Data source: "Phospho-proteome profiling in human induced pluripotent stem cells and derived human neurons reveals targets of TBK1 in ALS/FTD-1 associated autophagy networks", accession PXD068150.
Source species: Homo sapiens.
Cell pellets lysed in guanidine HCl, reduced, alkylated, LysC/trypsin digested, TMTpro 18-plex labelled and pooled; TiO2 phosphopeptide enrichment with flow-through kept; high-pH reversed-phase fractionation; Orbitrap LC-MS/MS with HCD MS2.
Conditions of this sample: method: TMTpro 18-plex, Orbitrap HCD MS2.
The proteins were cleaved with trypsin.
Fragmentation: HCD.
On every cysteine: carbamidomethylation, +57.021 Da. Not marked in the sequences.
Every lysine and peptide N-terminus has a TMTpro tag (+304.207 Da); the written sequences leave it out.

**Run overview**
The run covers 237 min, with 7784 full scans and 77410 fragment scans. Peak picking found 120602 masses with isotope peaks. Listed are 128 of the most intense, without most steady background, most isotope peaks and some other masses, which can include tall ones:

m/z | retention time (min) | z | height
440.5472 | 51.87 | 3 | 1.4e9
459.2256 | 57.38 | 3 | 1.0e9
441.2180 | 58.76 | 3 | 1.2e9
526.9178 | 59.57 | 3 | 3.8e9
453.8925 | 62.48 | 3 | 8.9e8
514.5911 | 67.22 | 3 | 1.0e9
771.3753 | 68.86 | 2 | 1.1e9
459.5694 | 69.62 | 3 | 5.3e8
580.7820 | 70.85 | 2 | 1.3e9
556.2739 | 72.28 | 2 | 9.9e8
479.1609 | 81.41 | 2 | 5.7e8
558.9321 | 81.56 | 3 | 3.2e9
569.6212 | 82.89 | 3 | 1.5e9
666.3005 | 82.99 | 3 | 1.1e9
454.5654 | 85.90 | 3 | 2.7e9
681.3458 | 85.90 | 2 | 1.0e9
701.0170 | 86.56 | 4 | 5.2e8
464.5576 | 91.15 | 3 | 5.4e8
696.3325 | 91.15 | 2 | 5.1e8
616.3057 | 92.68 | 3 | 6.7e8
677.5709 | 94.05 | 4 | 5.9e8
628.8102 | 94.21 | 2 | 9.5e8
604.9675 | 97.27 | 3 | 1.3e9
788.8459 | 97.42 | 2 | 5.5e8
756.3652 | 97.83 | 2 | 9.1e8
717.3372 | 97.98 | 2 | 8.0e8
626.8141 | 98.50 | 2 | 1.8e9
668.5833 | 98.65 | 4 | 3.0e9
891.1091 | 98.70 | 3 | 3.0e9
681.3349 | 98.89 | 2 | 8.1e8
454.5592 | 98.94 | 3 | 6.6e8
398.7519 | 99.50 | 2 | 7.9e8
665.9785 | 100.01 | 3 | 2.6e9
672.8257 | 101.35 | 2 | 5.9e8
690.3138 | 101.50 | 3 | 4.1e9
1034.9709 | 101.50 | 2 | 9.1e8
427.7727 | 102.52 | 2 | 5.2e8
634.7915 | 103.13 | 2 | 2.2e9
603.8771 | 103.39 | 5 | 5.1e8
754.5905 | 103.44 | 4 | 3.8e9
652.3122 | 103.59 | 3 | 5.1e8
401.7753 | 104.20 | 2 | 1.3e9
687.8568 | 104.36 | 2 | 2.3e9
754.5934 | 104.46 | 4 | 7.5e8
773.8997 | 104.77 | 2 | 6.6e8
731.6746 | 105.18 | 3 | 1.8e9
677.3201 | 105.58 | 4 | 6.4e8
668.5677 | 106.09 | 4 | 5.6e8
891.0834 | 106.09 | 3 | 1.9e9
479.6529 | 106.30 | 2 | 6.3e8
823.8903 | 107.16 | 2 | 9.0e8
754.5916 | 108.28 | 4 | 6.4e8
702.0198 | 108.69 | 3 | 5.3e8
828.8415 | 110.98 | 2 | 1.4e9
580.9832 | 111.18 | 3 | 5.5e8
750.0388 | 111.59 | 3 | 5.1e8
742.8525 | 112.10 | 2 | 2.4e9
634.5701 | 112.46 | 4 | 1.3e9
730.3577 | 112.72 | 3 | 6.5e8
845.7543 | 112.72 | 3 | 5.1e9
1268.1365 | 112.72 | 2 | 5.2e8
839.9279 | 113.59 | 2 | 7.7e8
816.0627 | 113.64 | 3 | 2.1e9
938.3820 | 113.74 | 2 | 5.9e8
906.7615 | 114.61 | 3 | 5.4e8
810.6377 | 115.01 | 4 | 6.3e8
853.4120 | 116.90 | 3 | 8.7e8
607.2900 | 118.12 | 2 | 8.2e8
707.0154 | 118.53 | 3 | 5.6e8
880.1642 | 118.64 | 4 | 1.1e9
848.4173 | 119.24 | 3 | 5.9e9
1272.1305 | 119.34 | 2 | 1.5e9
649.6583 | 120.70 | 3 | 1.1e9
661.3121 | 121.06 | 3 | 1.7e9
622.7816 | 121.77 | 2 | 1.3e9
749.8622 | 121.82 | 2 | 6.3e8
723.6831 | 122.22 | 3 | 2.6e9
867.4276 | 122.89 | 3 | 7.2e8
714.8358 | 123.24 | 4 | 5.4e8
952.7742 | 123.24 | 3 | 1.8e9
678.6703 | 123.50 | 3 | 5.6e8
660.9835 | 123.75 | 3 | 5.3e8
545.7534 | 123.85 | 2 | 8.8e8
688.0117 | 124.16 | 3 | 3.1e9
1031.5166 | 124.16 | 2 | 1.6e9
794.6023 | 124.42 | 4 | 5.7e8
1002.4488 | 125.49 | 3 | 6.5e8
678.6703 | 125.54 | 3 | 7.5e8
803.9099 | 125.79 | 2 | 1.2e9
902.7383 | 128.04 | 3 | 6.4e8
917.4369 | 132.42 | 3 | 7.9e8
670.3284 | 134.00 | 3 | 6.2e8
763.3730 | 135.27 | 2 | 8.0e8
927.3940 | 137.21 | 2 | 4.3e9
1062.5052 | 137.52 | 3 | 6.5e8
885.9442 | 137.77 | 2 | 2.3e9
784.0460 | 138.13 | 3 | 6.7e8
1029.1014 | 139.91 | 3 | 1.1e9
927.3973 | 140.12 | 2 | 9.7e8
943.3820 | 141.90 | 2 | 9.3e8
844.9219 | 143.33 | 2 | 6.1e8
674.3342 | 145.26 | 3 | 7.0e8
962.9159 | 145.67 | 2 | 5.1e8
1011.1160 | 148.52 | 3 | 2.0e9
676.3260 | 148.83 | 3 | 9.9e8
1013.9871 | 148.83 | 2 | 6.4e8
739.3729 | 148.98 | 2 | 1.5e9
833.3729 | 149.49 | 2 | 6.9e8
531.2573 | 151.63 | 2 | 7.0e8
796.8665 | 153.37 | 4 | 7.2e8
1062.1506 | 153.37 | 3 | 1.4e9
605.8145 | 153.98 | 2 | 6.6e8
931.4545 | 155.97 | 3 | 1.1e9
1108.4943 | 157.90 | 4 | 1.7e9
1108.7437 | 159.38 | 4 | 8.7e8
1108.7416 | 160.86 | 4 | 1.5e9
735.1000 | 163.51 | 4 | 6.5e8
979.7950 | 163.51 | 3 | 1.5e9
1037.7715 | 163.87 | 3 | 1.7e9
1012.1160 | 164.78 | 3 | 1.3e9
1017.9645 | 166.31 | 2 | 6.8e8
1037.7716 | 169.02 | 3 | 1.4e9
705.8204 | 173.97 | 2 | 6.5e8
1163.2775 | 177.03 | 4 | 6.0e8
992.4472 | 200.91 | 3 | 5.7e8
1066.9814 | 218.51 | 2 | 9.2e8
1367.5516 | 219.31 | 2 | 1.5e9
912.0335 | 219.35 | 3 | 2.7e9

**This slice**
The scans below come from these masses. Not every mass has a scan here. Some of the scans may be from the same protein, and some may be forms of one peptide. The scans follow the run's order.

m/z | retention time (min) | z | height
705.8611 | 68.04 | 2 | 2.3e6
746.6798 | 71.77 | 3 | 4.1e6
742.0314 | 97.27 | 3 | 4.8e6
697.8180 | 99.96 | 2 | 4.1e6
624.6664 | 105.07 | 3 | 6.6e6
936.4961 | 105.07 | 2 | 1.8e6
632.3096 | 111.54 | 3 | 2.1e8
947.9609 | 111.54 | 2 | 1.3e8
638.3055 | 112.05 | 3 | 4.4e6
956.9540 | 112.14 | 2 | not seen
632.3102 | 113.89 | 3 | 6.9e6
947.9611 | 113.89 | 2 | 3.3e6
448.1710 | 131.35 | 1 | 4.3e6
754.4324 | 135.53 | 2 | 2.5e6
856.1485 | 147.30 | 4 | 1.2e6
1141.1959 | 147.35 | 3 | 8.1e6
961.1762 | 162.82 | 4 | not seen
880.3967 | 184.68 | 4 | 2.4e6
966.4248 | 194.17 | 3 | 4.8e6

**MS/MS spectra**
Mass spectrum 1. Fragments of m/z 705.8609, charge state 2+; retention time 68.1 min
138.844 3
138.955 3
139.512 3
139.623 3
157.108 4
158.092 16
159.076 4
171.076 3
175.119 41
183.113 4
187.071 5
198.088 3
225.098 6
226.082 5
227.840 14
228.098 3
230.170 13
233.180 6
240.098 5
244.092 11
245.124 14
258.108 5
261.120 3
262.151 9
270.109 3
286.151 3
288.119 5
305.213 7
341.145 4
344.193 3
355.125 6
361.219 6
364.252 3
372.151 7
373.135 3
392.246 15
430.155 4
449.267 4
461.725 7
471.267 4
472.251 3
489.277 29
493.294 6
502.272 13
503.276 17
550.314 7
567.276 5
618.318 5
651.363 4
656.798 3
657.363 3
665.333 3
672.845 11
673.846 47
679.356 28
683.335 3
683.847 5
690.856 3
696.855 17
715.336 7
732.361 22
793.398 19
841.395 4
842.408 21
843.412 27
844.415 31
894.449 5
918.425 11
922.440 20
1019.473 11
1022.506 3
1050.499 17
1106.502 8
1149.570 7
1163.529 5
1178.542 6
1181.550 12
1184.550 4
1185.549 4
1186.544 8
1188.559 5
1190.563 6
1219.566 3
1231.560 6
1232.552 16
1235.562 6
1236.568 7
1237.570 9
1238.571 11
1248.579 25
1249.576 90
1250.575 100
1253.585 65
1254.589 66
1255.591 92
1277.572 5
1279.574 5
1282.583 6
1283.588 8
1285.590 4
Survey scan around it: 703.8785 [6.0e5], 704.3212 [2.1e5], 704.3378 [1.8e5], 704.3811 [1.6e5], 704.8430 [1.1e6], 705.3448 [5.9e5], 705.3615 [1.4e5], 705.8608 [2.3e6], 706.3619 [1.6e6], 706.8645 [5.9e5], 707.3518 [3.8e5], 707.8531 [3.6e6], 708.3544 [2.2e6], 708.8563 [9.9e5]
Assigned peaks:
157.108  y1-H2O
158.092  y1-NH3
175.119  y1
245.124  y2-NH3
262.151  y2
270.109  TGE-H2O internal
288.119  TGE internal
305.213  tag ion
344.193  y3-NH3
355.125  ENE-H2O internal
361.219  y3
364.252  a1
372.151  NEQ internal
373.135  ENE internal
392.246  b1
430.155  GENE internal
471.267  y4-H2O
472.251  y4-NH3
489.277  y4
493.294  b2
550.314  b3
618.318  y5
651.363  a4
679.356  b4
696.855  parent-H2O^2
715.336  y6-NH3
732.361  y6
793.398  b5
894.449  a6
918.425  y8
922.440  b6
1019.473  y9
1022.506  a7
1050.499  b7
1149.570  b8
1219.566  b9-NH3
Possible identities:
* STGENEQVSR - 99%

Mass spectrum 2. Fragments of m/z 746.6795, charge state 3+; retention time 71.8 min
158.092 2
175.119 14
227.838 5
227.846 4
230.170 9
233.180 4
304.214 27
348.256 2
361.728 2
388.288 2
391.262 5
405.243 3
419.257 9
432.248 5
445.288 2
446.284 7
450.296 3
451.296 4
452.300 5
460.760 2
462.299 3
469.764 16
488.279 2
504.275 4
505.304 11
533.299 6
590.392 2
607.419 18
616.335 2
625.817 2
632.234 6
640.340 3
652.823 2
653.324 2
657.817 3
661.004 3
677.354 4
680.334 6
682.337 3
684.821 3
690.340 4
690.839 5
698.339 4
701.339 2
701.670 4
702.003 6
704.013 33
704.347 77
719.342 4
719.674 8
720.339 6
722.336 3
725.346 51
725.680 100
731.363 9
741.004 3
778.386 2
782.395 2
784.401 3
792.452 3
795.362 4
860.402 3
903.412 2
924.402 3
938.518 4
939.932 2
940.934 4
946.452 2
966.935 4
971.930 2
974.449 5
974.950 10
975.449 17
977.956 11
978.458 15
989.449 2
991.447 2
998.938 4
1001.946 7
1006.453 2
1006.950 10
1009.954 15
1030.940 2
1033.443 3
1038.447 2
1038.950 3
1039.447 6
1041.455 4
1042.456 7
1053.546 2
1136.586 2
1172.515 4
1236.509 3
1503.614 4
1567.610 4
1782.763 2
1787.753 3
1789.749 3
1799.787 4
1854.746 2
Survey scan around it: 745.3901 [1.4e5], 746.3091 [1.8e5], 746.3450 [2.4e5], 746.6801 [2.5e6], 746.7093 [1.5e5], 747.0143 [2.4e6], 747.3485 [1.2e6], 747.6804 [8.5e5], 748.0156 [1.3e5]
Assigned peaks:
158.092  y1-NH3
175.119  y1
304.214  y2^2
361.728  y3^2
391.262  a1
405.243  y4^2
419.257  b1
460.760  y5-H2O^2
469.764  y5^2
505.304  a2
533.299  b2
590.392  y2-NH3
607.419  y2
616.335  b3-CH4SO
625.817  y8-CH4SO^2
657.817  y8^2
680.334  b3
690.340  y9-CH4SO^2
690.839  y9-CH4SO^2 M+1
722.336  y9^2
725.346  parent-CH4SO^3
725.680  parent-CH4SO^3 M+1
731.363  b4-CH4SO
741.004  parent-NH3^3
792.452  y4-NH3
795.362  b4
860.402  b5-CH4SO
924.402  b5
938.518  y5
974.449  b6-CH4SO
1038.447  b6
1053.546  y6
1136.586  y7-CH4SO
1236.509  b8-CH4SO
1567.610  b11-CH4SO
Possible identities:
* NNM[+15.9949]DENM[+15.9949]DESDKR - 99%

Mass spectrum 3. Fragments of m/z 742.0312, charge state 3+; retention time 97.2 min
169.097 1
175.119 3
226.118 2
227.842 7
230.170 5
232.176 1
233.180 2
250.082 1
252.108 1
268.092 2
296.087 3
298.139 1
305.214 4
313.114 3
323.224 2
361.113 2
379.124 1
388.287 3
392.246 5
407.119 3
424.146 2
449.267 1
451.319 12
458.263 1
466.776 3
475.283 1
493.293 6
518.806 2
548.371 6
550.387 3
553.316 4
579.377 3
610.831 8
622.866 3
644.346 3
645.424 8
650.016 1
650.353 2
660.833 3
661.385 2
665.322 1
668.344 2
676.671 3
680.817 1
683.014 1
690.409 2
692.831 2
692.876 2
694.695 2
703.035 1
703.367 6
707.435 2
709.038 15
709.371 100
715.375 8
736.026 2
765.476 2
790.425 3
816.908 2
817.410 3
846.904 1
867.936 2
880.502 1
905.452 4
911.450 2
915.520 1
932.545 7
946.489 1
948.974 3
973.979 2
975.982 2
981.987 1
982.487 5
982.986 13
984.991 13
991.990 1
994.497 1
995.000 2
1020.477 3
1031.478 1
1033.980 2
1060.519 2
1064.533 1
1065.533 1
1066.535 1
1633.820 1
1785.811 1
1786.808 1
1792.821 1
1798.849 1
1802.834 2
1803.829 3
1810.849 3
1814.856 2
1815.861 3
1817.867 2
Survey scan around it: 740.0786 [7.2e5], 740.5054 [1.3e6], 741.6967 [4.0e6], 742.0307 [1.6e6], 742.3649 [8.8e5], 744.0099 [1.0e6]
Assigned peaks:
298.139  PAE internal
305.214  tag ion
392.246  b1
451.319  y1
475.283  b2-H2O
493.293  b2
518.806  y6^2
550.387  y2
553.316  y7-H3PO4^2
610.831  y8-H3PO4^2
661.385  b4
668.344  y9-H3PO4^2
680.817  b10-H3PO4^2
709.038  parent-H3PO4^3
709.371  parent-H3PO4^3 M+1
736.026  parent-NH3^3
765.476  y4
790.425  b5
816.908  y12-H3PO4^2
817.410  y12-H3PO4^2 M+1
880.502  y5
905.452  b6
1020.477  b7
Possible identities:
* STPAEDDS[+79.9663]RDSQVK as its M+1 isotope - 99%

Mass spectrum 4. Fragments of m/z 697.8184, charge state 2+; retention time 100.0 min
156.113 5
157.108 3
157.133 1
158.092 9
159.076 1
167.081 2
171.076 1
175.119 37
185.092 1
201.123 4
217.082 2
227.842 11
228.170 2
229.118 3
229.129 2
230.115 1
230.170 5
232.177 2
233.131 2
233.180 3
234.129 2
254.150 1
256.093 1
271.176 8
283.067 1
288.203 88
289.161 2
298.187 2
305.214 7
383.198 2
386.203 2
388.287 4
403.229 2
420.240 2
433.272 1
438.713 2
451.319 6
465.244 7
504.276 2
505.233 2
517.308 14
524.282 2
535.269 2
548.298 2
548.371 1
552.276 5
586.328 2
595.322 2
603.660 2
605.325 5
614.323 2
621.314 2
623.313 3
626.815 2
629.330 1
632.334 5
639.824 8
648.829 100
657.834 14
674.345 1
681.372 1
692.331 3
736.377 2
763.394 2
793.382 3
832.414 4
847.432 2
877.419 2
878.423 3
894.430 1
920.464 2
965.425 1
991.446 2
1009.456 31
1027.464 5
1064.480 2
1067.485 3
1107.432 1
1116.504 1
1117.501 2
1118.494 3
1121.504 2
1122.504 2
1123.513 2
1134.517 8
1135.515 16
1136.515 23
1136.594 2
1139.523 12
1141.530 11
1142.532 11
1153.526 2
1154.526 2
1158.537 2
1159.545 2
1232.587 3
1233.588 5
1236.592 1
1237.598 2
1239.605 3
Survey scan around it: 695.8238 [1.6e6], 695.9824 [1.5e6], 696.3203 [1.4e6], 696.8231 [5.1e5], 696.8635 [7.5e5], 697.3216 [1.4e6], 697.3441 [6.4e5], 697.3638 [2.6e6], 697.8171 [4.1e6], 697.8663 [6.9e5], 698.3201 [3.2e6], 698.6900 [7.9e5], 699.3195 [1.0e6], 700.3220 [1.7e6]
Assigned peaks:
157.108  y1-H2O
158.092  y1-NH3
159.076  SA internal
175.119  y1
201.123  DL-CO internal
217.082  TD internal
229.118  DL internal
271.176  y2-NH3
288.203  y2
305.214  tag ion
386.203  y3-NH3
403.229  y3
465.244  b1
504.276  y4
524.282  a2
552.276  b2
595.322  a3
605.325  y5
623.313  b3
648.829  parent-H3PO4^2
674.345  y6-H3PO4
692.331  b4-H3PO4
793.382  b5-H3PO4
832.414  y8-H3PO4
894.430  b6-H3PO4
1009.456  b7-H3PO4
1107.432  b7
Possible identities:
* CSAS[+79.9663]TTDLR - 98%

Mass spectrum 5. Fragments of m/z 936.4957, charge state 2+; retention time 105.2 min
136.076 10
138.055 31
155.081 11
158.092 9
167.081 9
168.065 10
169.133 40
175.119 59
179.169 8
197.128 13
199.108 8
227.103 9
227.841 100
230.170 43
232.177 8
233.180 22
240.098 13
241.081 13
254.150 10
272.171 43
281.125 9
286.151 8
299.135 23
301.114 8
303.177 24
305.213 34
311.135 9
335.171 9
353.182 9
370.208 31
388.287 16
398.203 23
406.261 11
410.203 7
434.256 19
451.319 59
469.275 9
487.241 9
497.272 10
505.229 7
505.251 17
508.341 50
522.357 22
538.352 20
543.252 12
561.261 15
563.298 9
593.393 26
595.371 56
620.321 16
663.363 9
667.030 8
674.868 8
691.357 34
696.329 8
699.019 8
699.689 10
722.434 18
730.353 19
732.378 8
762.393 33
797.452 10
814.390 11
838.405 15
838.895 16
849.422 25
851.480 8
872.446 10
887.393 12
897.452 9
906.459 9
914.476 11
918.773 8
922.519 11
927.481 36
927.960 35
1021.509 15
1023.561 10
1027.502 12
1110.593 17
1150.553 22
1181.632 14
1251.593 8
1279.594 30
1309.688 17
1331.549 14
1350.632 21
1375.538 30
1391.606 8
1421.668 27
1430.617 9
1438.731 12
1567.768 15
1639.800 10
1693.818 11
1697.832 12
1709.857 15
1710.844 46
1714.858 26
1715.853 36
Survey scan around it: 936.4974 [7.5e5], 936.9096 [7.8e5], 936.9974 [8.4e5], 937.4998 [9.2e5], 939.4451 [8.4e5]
Assigned peaks:
305.213  tag ion
406.261  a1
434.256  b1
451.319  y1
522.357  y2
563.298  b2
593.393  y3
620.321  b3
663.363  a4
691.357  b4
722.434  y4
762.393  b5
849.422  b6
851.480  y5
922.519  y6
927.481  parent-H2O^2
1021.509  b8
1023.561  y7
1110.593  y8
1150.553  b9
1181.632  y9
1251.593  a10
1279.594  b10
1309.688  y11
1350.632  b11
1421.668  b12
1438.731  y12
Possible identities:
* EEGAASTAEEAAK - 99%

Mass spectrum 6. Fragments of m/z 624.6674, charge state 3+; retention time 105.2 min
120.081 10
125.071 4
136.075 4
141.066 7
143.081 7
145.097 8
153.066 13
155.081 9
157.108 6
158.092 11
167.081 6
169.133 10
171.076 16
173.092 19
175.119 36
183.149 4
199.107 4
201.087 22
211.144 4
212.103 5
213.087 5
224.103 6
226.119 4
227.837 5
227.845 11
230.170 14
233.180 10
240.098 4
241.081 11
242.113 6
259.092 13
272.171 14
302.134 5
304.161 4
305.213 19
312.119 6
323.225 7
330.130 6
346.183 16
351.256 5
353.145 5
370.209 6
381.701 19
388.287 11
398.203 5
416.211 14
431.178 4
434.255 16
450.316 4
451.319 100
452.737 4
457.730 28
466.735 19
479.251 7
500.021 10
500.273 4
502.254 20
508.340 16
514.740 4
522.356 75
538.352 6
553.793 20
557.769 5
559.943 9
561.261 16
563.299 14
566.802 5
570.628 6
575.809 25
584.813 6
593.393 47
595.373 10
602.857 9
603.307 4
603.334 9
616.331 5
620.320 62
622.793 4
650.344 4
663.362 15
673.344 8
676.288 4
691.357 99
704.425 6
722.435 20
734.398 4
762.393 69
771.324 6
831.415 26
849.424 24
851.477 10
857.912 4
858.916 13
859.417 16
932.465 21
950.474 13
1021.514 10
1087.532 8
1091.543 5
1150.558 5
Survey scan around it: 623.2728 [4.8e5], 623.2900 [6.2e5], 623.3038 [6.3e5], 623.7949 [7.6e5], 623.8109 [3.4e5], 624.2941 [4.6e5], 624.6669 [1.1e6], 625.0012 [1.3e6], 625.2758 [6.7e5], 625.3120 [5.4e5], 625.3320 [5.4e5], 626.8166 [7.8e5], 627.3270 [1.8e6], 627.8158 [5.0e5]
Same neutral mass as scan 5, at another charge and at about the same time. The peaks in common include that scan's b6, b8, b9, y1, y2, y3, y4 and y5.
Assigned peaks:
143.081  AA internal
145.097  TA-CO internal
155.081  TA-H2O internal
173.092  TA internal
201.087  AE internal
241.081  EE-H2O internal
259.092  EE internal
302.134  TAE internal
305.213  tag ion
312.119  AEE-H2O internal
330.130  AEE internal
431.178  TAEE internal
434.255  b1
451.319  y1
522.356  y2
563.299  b2
593.393  y3
620.320  b3
663.362  a4
673.344  b4-H2O
691.357  b4
704.425  y4-H2O
722.435  y4
734.398  a5
762.393  b5
831.415  b6-H2O
849.424  b6
851.477  y5
932.465  b7-H2O
950.474  b7
1021.514  b8
1150.558  b9
Possible identities:
* EEGAASTAEEAAK - 99%

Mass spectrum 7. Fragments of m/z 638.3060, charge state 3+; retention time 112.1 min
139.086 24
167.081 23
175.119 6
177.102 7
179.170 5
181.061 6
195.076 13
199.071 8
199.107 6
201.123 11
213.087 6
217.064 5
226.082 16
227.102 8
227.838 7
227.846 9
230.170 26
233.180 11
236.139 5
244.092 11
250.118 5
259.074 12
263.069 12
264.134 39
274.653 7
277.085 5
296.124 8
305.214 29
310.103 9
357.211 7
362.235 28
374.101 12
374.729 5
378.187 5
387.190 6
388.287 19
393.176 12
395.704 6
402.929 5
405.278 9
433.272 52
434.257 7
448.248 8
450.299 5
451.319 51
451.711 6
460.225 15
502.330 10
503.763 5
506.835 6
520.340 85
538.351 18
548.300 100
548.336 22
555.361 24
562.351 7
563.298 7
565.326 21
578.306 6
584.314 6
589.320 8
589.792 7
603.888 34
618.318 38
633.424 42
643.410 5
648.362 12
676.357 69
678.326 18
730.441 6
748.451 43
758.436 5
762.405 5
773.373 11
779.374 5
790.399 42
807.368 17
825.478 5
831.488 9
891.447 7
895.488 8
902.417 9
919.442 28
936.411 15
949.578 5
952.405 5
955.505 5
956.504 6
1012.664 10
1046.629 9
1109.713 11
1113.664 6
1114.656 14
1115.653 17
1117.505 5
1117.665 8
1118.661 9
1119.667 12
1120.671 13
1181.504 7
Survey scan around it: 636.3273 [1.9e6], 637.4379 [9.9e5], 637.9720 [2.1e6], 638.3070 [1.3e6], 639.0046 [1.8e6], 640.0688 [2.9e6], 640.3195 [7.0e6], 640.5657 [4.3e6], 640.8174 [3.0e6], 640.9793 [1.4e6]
Assigned peaks:
244.092  DQ internal
259.074  EM[+15.9949]-H2O internal
263.069  M[+15.9949]D internal
277.085  EM[+15.9949] internal
305.214  tag ion
362.235  b1
374.729  y4-H3PO4^2
405.278  a2
433.272  b2
448.248  y5-H3PO4^2
451.319  y1
520.340  y2-H3PO4
548.300  b3
618.318  y2
633.424  y3-H3PO4
648.362  a4
676.357  b4
748.451  y4-H3PO4
762.405  a5
773.373  b5-NH3
790.399  b5
891.447  a6
895.488  y5-H3PO4
902.417  b6-NH3
919.442  b6
1117.505  b8-CH4SO
1181.504  b8
Possible identities:
* GADQNEM[+15.9949]DIS[+79.9663]K as its M+1 isotope - 99%

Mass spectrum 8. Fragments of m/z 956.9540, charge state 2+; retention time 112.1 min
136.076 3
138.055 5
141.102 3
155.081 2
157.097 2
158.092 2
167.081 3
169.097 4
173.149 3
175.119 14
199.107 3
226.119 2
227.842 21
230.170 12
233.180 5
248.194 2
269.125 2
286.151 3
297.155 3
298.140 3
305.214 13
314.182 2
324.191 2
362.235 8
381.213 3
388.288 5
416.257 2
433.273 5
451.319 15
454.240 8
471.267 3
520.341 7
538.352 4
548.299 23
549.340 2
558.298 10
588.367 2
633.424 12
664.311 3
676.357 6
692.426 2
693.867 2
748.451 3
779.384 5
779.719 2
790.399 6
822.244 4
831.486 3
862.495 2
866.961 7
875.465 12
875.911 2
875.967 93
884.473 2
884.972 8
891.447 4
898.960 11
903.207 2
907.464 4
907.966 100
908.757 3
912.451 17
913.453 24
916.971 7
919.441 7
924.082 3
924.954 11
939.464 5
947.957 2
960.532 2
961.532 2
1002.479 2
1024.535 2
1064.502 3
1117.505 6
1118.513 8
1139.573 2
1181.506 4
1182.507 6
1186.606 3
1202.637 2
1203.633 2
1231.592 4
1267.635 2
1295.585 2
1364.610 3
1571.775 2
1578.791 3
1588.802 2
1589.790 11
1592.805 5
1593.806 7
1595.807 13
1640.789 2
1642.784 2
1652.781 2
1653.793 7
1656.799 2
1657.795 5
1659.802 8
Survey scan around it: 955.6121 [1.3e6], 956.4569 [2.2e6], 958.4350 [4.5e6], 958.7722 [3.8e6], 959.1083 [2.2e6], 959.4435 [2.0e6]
Assigned peaks:
305.214  tag ion
362.235  b1
433.273  b2
451.319  y1
520.341  y2-H3PO4
548.299  b3
633.424  y3-H3PO4
676.357  b4
748.451  y4-H3PO4
790.399  b5
891.447  a6
907.464  parent-H3PO4^2
907.966  parent-H3PO4^2 M+1
919.441  b6
1002.479  b7-CH4SO
1024.535  y6-H3PO4
1117.505  b8-CH4SO
1118.513  b8-CH4SO M+1
1181.506  b8
1182.507  b8 M+1
1364.610  y8
Possible identities:
* GADQNEM[+15.9949]DIS[+79.9663]K as its M+1 isotope - 99%

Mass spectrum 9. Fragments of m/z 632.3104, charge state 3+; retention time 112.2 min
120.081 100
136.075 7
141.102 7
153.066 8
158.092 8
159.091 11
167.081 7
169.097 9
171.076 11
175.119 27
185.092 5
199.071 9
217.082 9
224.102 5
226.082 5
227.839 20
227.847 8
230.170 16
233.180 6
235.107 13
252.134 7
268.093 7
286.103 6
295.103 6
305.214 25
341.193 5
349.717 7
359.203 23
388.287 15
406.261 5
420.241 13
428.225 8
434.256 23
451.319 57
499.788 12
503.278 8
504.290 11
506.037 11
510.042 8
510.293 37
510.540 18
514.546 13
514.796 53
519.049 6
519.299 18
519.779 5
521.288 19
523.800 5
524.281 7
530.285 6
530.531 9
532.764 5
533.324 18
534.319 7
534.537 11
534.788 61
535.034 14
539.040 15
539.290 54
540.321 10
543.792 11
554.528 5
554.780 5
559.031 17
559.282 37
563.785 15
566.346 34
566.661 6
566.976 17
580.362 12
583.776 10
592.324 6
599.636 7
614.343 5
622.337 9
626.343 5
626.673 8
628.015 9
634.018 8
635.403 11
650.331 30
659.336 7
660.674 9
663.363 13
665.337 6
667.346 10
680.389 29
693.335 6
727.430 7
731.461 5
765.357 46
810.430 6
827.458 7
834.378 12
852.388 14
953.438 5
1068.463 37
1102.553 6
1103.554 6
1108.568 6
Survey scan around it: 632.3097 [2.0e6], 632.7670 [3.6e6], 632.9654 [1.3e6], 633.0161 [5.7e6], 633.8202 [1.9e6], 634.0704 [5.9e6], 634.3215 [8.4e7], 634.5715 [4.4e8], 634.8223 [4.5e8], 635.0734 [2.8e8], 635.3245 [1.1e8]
Assigned peaks:
120.081  immonium F
305.214  tag ion
406.261  a1
434.256  b1
451.319  y1
503.278  b2-H2O
521.288  b2
566.346  y2
622.337  a3
650.331  b3
663.363  y3-NH3
680.389  y3
765.357  b4
810.430  y4-NH3
827.458  y4
834.378  b5-H2O
852.388  b5
953.438  b6
1068.463  b7
Possible identities:
* ESEDSTDFNDK - 99%

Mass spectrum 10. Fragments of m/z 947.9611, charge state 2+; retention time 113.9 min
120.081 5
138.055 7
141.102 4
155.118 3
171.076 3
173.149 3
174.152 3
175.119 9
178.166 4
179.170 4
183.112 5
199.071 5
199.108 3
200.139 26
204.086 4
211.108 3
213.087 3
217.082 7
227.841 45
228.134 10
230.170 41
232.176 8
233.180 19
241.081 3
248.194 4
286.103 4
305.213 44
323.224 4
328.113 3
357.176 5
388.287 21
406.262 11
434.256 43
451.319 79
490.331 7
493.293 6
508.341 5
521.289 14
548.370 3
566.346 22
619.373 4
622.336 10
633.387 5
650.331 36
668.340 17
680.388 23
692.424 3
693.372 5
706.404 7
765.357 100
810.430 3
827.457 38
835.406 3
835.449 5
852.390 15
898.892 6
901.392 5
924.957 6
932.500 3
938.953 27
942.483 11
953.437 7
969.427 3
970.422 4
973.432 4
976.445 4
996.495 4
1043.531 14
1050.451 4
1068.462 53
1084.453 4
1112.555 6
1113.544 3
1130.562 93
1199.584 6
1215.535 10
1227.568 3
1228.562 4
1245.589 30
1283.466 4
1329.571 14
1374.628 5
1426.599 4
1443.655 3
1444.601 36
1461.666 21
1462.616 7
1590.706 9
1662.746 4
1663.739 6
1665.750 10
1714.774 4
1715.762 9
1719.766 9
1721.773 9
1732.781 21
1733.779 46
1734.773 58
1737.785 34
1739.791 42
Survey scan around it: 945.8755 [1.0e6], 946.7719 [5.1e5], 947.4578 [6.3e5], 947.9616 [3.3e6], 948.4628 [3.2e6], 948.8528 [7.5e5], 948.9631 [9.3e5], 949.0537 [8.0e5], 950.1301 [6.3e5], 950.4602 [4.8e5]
The same neutral mass as scan 9, in a different charge state, but 2 min later. Recurring here: scan 9's b4, b5, b6, b7, y1, y2, y3 and y4.
Assigned peaks:
120.081  immonium F
199.071  SE-H2O internal
217.082  SE internal
305.213  tag ion
406.262  a1
434.256  b1
451.319  y1
493.293  a2
521.289  b2
566.346  y2
622.336  a3
650.331  b3
680.388  y3
765.357  b4
810.430  y4-NH3
827.457  y4
852.390  b5
938.953  parent-H2O^2
942.483  y5
953.437  b6
1043.531  y6
1050.451  b7-H2O
1068.462  b7
1112.555  y7-H2O
1113.544  y7-NH3
1130.562  y7
1215.535  b8
1227.568  y8-H2O
1228.562  y8-NH3
1245.589  y8
1329.571  b9
1374.628  y9
1426.599  b10-H2O
1443.655  y10-H2O
1444.601  b10
1461.666  y10
Possible identities:
* ESEDSTDFNDK - 99%

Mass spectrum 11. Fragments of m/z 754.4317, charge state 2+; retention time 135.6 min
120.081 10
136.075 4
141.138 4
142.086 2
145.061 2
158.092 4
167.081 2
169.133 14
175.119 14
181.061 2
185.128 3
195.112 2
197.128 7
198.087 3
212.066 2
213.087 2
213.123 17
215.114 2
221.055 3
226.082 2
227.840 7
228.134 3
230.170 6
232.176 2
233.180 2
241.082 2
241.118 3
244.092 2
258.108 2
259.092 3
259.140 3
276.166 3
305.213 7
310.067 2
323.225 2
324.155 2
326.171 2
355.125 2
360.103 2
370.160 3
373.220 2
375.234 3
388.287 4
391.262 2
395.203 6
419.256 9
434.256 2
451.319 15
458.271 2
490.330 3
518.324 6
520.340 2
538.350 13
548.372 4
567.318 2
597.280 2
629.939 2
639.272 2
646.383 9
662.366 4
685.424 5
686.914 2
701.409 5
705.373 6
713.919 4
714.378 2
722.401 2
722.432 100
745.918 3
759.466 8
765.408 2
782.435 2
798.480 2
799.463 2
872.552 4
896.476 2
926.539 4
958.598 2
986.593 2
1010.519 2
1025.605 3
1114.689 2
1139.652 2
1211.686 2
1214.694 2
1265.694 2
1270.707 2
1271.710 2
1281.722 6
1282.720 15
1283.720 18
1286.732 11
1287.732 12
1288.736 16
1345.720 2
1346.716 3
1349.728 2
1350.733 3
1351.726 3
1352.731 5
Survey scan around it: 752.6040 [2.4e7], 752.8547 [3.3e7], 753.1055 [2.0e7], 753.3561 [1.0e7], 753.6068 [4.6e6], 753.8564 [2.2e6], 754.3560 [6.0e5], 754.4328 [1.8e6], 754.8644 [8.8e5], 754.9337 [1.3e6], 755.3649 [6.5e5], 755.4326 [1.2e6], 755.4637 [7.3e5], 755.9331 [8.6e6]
Assigned peaks:
158.092  y1-NH3
175.119  y1
259.140  y2-NH3
276.166  y2
305.213  tag ion
375.234  y3
391.262  a1
419.256  b1
458.271  y4-CH4SO
490.330  a2
518.324  b2
646.383  b3
722.432  parent-CH4SO^2
745.918  parent-NH3^2
759.466  b4
798.480  y7-CH4SO
872.552  b5
926.539  y8-CH4SO
958.598  a6
986.593  b6
1025.605  y9-CH4SO
1214.694  b8-H2O
Possible identities:
* NVQILNM[+15.9949]VTR - 90%

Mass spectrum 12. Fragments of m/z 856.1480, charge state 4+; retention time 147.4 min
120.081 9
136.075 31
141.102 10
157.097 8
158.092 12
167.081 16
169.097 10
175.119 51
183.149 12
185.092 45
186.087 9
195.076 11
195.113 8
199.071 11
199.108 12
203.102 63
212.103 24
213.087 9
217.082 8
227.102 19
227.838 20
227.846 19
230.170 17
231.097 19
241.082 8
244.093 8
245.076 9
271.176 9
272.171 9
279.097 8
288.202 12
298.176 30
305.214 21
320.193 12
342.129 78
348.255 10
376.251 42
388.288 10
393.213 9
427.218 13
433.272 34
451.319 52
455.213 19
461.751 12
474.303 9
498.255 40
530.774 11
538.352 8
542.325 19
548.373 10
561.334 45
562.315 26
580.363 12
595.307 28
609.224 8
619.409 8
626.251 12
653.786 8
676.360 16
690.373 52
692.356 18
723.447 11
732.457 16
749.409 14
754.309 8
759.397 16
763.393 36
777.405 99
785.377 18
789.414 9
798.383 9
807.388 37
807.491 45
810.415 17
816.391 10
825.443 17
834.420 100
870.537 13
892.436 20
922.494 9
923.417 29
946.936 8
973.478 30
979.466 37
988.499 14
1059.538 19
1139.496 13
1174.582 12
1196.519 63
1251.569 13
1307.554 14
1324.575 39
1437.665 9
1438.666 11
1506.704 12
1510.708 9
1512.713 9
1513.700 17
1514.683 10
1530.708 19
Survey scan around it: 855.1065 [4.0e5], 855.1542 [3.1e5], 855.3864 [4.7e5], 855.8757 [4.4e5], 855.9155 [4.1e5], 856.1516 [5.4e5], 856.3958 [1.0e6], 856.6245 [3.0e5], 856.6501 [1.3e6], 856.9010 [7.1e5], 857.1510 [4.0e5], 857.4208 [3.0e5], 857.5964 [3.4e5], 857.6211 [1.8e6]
Assigned peaks:
158.092  y1-NH3
175.119  y1
271.176  y2-NH3
288.202  y2
305.214  tag ion
342.129  PED internal
433.272  b1
455.213  PEDL internal
474.303  y4
561.334  y5
562.315  b2
626.251  PNANND internal
653.786  y12-H2O^2
676.360  y6
690.373  b3
749.409  a4
759.397  b4-H2O
763.393  y7
777.405  b4
892.436  y8
979.466  y9
988.499  b6
1059.538  b7
1139.496  y10
1196.519  y11
1307.554  y12-NH3
1324.575  y12
1437.665  y13
1438.666  y13 M+1
1530.708  b11
Possible identities:
* QEQSPNANNDQPEDLIQGCSESDSSVLR - 99%

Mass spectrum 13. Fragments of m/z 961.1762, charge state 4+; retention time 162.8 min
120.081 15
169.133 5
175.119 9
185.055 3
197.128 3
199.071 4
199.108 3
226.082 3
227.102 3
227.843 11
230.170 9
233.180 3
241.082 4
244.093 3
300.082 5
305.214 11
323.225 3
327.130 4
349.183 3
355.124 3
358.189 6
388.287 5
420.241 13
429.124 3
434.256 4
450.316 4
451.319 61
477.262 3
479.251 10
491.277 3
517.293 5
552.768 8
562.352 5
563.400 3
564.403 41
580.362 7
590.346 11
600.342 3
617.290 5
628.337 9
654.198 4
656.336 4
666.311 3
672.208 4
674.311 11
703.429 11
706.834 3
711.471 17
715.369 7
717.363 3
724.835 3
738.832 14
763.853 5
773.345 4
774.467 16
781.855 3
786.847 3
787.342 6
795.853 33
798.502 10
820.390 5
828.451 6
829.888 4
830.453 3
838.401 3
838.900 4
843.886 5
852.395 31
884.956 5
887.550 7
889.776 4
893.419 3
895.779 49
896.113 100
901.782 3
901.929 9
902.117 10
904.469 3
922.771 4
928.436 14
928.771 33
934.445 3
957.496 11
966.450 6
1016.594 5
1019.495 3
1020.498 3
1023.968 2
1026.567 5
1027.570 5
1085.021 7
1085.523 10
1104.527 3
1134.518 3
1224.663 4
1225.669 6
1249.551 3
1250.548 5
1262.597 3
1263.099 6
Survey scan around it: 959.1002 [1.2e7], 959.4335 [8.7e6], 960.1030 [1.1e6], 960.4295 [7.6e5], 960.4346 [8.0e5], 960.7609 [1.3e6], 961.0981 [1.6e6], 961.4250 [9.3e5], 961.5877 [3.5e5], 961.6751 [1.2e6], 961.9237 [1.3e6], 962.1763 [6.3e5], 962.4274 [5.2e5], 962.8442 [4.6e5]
Assigned peaks:
120.081  immonium F
226.082  EN-H2O internal
244.093  EN internal
305.214  tag ion
349.183  b4-H2O^2
358.189  b4^2
434.256  b1
451.319  y1
479.251  b6^2
491.277  b2
552.768  b7^2
564.403  y2
600.342  a3
617.290  b8^2
628.337  b3
674.311  b9^2
711.471  y3
715.369  b4
738.832  b10^2
786.847  b11-H2O^2
787.342  b11-NH3^2
795.853  b11^2
798.502  y4
828.451  b5
843.886  b12-NH3^2
852.395  b12^2
893.419  b13-NH3^2
901.929  b13^2
957.496  b6
966.450  b14^2
1027.570  y6
1104.527  b7
Possible identities:
* EGHSLEM[+15.9949]ENENLVENGADS[+79.9663]DEDDNSFLK - 99%

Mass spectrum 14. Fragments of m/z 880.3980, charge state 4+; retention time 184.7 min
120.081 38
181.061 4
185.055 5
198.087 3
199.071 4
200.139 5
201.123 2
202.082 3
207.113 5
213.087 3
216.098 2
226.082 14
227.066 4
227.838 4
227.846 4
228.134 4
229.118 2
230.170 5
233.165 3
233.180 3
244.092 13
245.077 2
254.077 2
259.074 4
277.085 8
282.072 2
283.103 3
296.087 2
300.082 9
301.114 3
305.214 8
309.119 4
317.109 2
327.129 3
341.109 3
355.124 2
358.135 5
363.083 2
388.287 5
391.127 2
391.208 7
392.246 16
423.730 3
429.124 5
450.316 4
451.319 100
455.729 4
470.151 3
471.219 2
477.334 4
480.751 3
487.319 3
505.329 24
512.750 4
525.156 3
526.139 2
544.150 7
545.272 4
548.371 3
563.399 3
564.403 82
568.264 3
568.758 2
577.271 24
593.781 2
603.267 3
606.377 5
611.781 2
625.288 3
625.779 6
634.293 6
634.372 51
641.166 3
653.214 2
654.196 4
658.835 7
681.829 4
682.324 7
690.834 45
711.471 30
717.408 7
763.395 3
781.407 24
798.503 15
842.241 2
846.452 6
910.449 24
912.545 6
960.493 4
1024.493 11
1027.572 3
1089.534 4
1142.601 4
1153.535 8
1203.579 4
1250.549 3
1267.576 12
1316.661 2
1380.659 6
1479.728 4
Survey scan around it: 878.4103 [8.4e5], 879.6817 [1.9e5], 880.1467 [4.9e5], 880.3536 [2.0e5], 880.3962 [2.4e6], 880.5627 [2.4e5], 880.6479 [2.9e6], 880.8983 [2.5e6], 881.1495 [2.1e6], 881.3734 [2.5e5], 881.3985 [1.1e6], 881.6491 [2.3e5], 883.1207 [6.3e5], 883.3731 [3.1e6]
Against scan 13, this peptide measures about 323.11 Da lighter. The peaks in common include scan 13's y1, y2, y3, y4 and y6. Moved by the same mass: that scan's b4 to 392.246 (b1 here), b5 to 505.329 (b2 here), b6 to 634.372 (b3 here), b7 to 781.407 (b4 here).
Assigned peaks:
120.081  immonium F
200.139  NL-CO internal
201.123  VE-CO internal
202.082  NS internal
216.098  EN-CO internal
226.082  EN-H2O internal
227.066  DE-H2O internal
228.134  NL internal
229.118  VE internal
244.092  EN internal
245.077  DE internal
259.074  EM[+15.9949]-H2O internal
277.085  EM[+15.9949] internal
283.103  ENG-H2O internal
301.114  ENG internal
305.214  tag ion
317.109  DNS internal
358.135  NEN internal
391.127  M[+15.9949]EN internal
392.246  b1
451.319  y1
471.219  NENL internal
477.334  a2
487.319  b2-H2O
505.329  b2
564.403  y2
606.377  a3
634.372  b3
711.471  y3
717.408  b4-CH4SO
763.395  b4-H2O
781.407  b4
798.503  y4
846.452  b5-CH4SO
910.449  b5
912.545  y5
960.493  b6-CH4SO
1024.493  b6
1027.572  y6
1089.534  b7-CH4SO
1142.601  y7
1153.535  b7
1203.579  b8-CH4SO
1250.549  b8-NH3
1267.576  b8
1316.661  b9-CH4SO
1380.659  b9
1479.728  b10
Possible identities:
* SLEM[+15.9949]ENENLVENGADS[+79.9663]DEDDNSFLK - 99%

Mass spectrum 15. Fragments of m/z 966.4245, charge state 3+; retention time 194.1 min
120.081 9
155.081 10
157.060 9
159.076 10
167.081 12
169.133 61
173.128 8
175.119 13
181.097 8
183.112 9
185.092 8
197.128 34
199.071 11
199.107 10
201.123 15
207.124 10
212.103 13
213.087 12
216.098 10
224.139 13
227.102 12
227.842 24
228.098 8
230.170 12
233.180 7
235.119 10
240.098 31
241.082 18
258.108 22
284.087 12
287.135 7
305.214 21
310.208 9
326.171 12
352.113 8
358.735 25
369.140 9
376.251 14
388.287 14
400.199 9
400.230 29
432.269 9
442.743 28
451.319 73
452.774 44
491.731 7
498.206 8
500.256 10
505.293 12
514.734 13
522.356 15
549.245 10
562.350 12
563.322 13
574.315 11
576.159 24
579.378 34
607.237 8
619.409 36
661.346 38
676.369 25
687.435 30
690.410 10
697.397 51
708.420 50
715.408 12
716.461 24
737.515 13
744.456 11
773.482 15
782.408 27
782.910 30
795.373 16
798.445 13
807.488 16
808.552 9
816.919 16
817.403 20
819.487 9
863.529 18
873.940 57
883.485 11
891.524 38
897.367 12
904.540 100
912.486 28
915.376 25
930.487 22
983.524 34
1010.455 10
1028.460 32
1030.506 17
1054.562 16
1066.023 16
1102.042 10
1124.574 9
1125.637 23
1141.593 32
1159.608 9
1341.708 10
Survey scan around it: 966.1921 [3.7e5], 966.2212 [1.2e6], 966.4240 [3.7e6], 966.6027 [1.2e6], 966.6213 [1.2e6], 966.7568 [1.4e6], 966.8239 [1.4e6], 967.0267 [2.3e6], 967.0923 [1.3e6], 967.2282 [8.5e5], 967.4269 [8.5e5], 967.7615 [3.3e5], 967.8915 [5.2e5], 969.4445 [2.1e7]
Assigned peaks:
175.119  y1
287.135  ANT internal
305.214  tag ion
376.251  b1
400.230  y4-H3PO4
498.206  y4
505.293  b2
574.315  b3-H3PO4
661.346  b4-H3PO4
697.397  y7-H3PO4
795.373  y7
798.445  y8-H3PO4
912.486  y9-H3PO4
915.376  b6-H3PO4
983.524  y10-H3PO4
1028.460  b7-H3PO4
1054.562  y11-H3PO4
1141.593  y12-H3PO4
1341.708  y14-H3PO4
Possible identities:
* AES[+79.9663]SSS[+79.9663]ISSSASLSAANTPTVGVS[+79.9663]R - 98%

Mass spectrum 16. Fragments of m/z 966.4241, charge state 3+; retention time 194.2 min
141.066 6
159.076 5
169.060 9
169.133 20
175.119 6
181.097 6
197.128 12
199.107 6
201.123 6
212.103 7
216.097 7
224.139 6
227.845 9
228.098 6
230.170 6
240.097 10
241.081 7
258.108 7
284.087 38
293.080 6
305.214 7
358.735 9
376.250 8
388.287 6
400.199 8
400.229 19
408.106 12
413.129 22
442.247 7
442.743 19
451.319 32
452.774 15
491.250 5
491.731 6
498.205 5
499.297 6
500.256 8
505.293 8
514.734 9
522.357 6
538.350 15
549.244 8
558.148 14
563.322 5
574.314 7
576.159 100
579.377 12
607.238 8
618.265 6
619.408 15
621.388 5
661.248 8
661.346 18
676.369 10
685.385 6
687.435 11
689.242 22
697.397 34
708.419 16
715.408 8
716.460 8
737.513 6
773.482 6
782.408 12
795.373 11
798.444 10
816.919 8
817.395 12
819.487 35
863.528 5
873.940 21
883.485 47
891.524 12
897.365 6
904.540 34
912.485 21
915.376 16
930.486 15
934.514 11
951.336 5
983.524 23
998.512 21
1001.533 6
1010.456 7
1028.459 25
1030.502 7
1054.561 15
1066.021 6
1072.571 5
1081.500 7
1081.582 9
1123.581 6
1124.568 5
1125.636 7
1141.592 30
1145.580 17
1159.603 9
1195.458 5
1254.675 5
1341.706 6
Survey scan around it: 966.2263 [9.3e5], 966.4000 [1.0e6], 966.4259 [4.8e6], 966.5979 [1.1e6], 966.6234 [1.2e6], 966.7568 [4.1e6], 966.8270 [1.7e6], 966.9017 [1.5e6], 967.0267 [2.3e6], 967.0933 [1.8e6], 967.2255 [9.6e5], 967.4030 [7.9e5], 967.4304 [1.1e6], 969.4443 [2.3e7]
The same precursor as scan 15 and at about the same time. A modification may sit on another residue here, which would move the fragments between the two sites. Recurring here: that scan's b1, b2, y1, y4 and y7.
Assigned peaks:
175.119  y1
305.214  tag ion
376.250  b1
400.229  y4-H3PO4
498.205  y4
499.297  y5-H3PO4
505.293  b2
574.314  b3-H3PO4
697.397  y7-H3PO4
795.373  y7
798.444  y8-H3PO4
912.485  y9-H3PO4
915.376  b6-H3PO4
983.524  y10-H3PO4
1010.456  y9
1028.459  b7-H3PO4
1054.561  y11-H3PO4
1081.500  y10
1141.592  y12-H3PO4
1195.458  b8-H2O
1254.675  y13-H3PO4
1341.706  y14-H3PO4
Possible identities:
* AES[+79.9663]S[+79.9663]SSISSSASLSAANTPTVGVS[+79.9663]R - 95%

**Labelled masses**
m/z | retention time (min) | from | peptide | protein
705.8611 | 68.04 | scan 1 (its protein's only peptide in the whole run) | STGENEQVSR | BRF2 (rests on one peptide)
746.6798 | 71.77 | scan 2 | NNM[+15.9949]DENM[+15.9949]DESDKR | BPTF
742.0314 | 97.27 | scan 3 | STPAEDDS[+79.9663]RDSQVK as its M+1 isotope | LIMA1
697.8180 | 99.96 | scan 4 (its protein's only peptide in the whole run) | CSAS[+79.9663]TTDLR | FCHO2 (rests on one peptide)
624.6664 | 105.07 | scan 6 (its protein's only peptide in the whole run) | EEGAASTAEEAAK | METAP2 (rests on one peptide)
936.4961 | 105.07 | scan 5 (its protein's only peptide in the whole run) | EEGAASTAEEAAK | METAP2 (rests on one peptide)
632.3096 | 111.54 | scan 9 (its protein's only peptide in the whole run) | ESEDSTDFNDK | MRPS2 (rests on one peptide)
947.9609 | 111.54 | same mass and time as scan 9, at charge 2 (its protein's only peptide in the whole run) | ESEDSTDFNDK | MRPS2 (rests on one peptide)
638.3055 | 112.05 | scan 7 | GADQNEM[+15.9949]DIS[+79.9663]K as its M+1 isotope | BPTF
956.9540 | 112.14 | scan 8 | GADQNEM[+15.9949]DIS[+79.9663]K as its M+1 isotope | BPTF
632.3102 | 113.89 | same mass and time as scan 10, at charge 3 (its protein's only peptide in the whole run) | ESEDSTDFNDK | MRPS2 (rests on one peptide)
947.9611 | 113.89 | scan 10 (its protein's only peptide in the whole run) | ESEDSTDFNDK | MRPS2 (rests on one peptide)
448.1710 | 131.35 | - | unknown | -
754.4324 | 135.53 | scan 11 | NVQILNM[+15.9949]VTR | TIMM23 (or a close relative)
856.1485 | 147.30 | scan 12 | QEQSPNANNDQPEDLIQGCSESDSSVLR | BPTF
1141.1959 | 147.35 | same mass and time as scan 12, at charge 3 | QEQSPNANNDQPEDLIQGCSESDSSVLR | BPTF
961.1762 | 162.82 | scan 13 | EGHSLEM[+15.9949]ENENLVENGADS[+79.9663]DEDDNSFLK | LIMA1
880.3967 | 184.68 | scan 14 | SLEM[+15.9949]ENENLVENGADS[+79.9663]DEDDNSFLK | LIMA1
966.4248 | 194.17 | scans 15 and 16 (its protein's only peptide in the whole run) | AES[+79.9663]SSS[+79.9663]ISSSASLSAANTPTVGVS[+79.9663]R | FCHO2 (rests on one peptide)

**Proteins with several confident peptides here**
- Scans 2, 7, 8 and 12: 3 peptides of Nucleosome-remodeling factor subunit BPTF (BPTF, Q12830). These scans cover residues 1066-1078, 1106-1116 and 1248-1275 of its 3046 residues.
- Scans 3, 13 and 14: 3 peptides of LIM domain and actin-binding protein 1 (LIMA1, Q9UHB6). These scans cover residues 336-349 and 668-695 of its 759 residues.
- Scans 4, 15 and 16: 2 peptides of F-BAR domain only protein 2 (FCHO2, Q0JRZ9). These scans cover residues 506-530 and 679-687 of its 810 residues.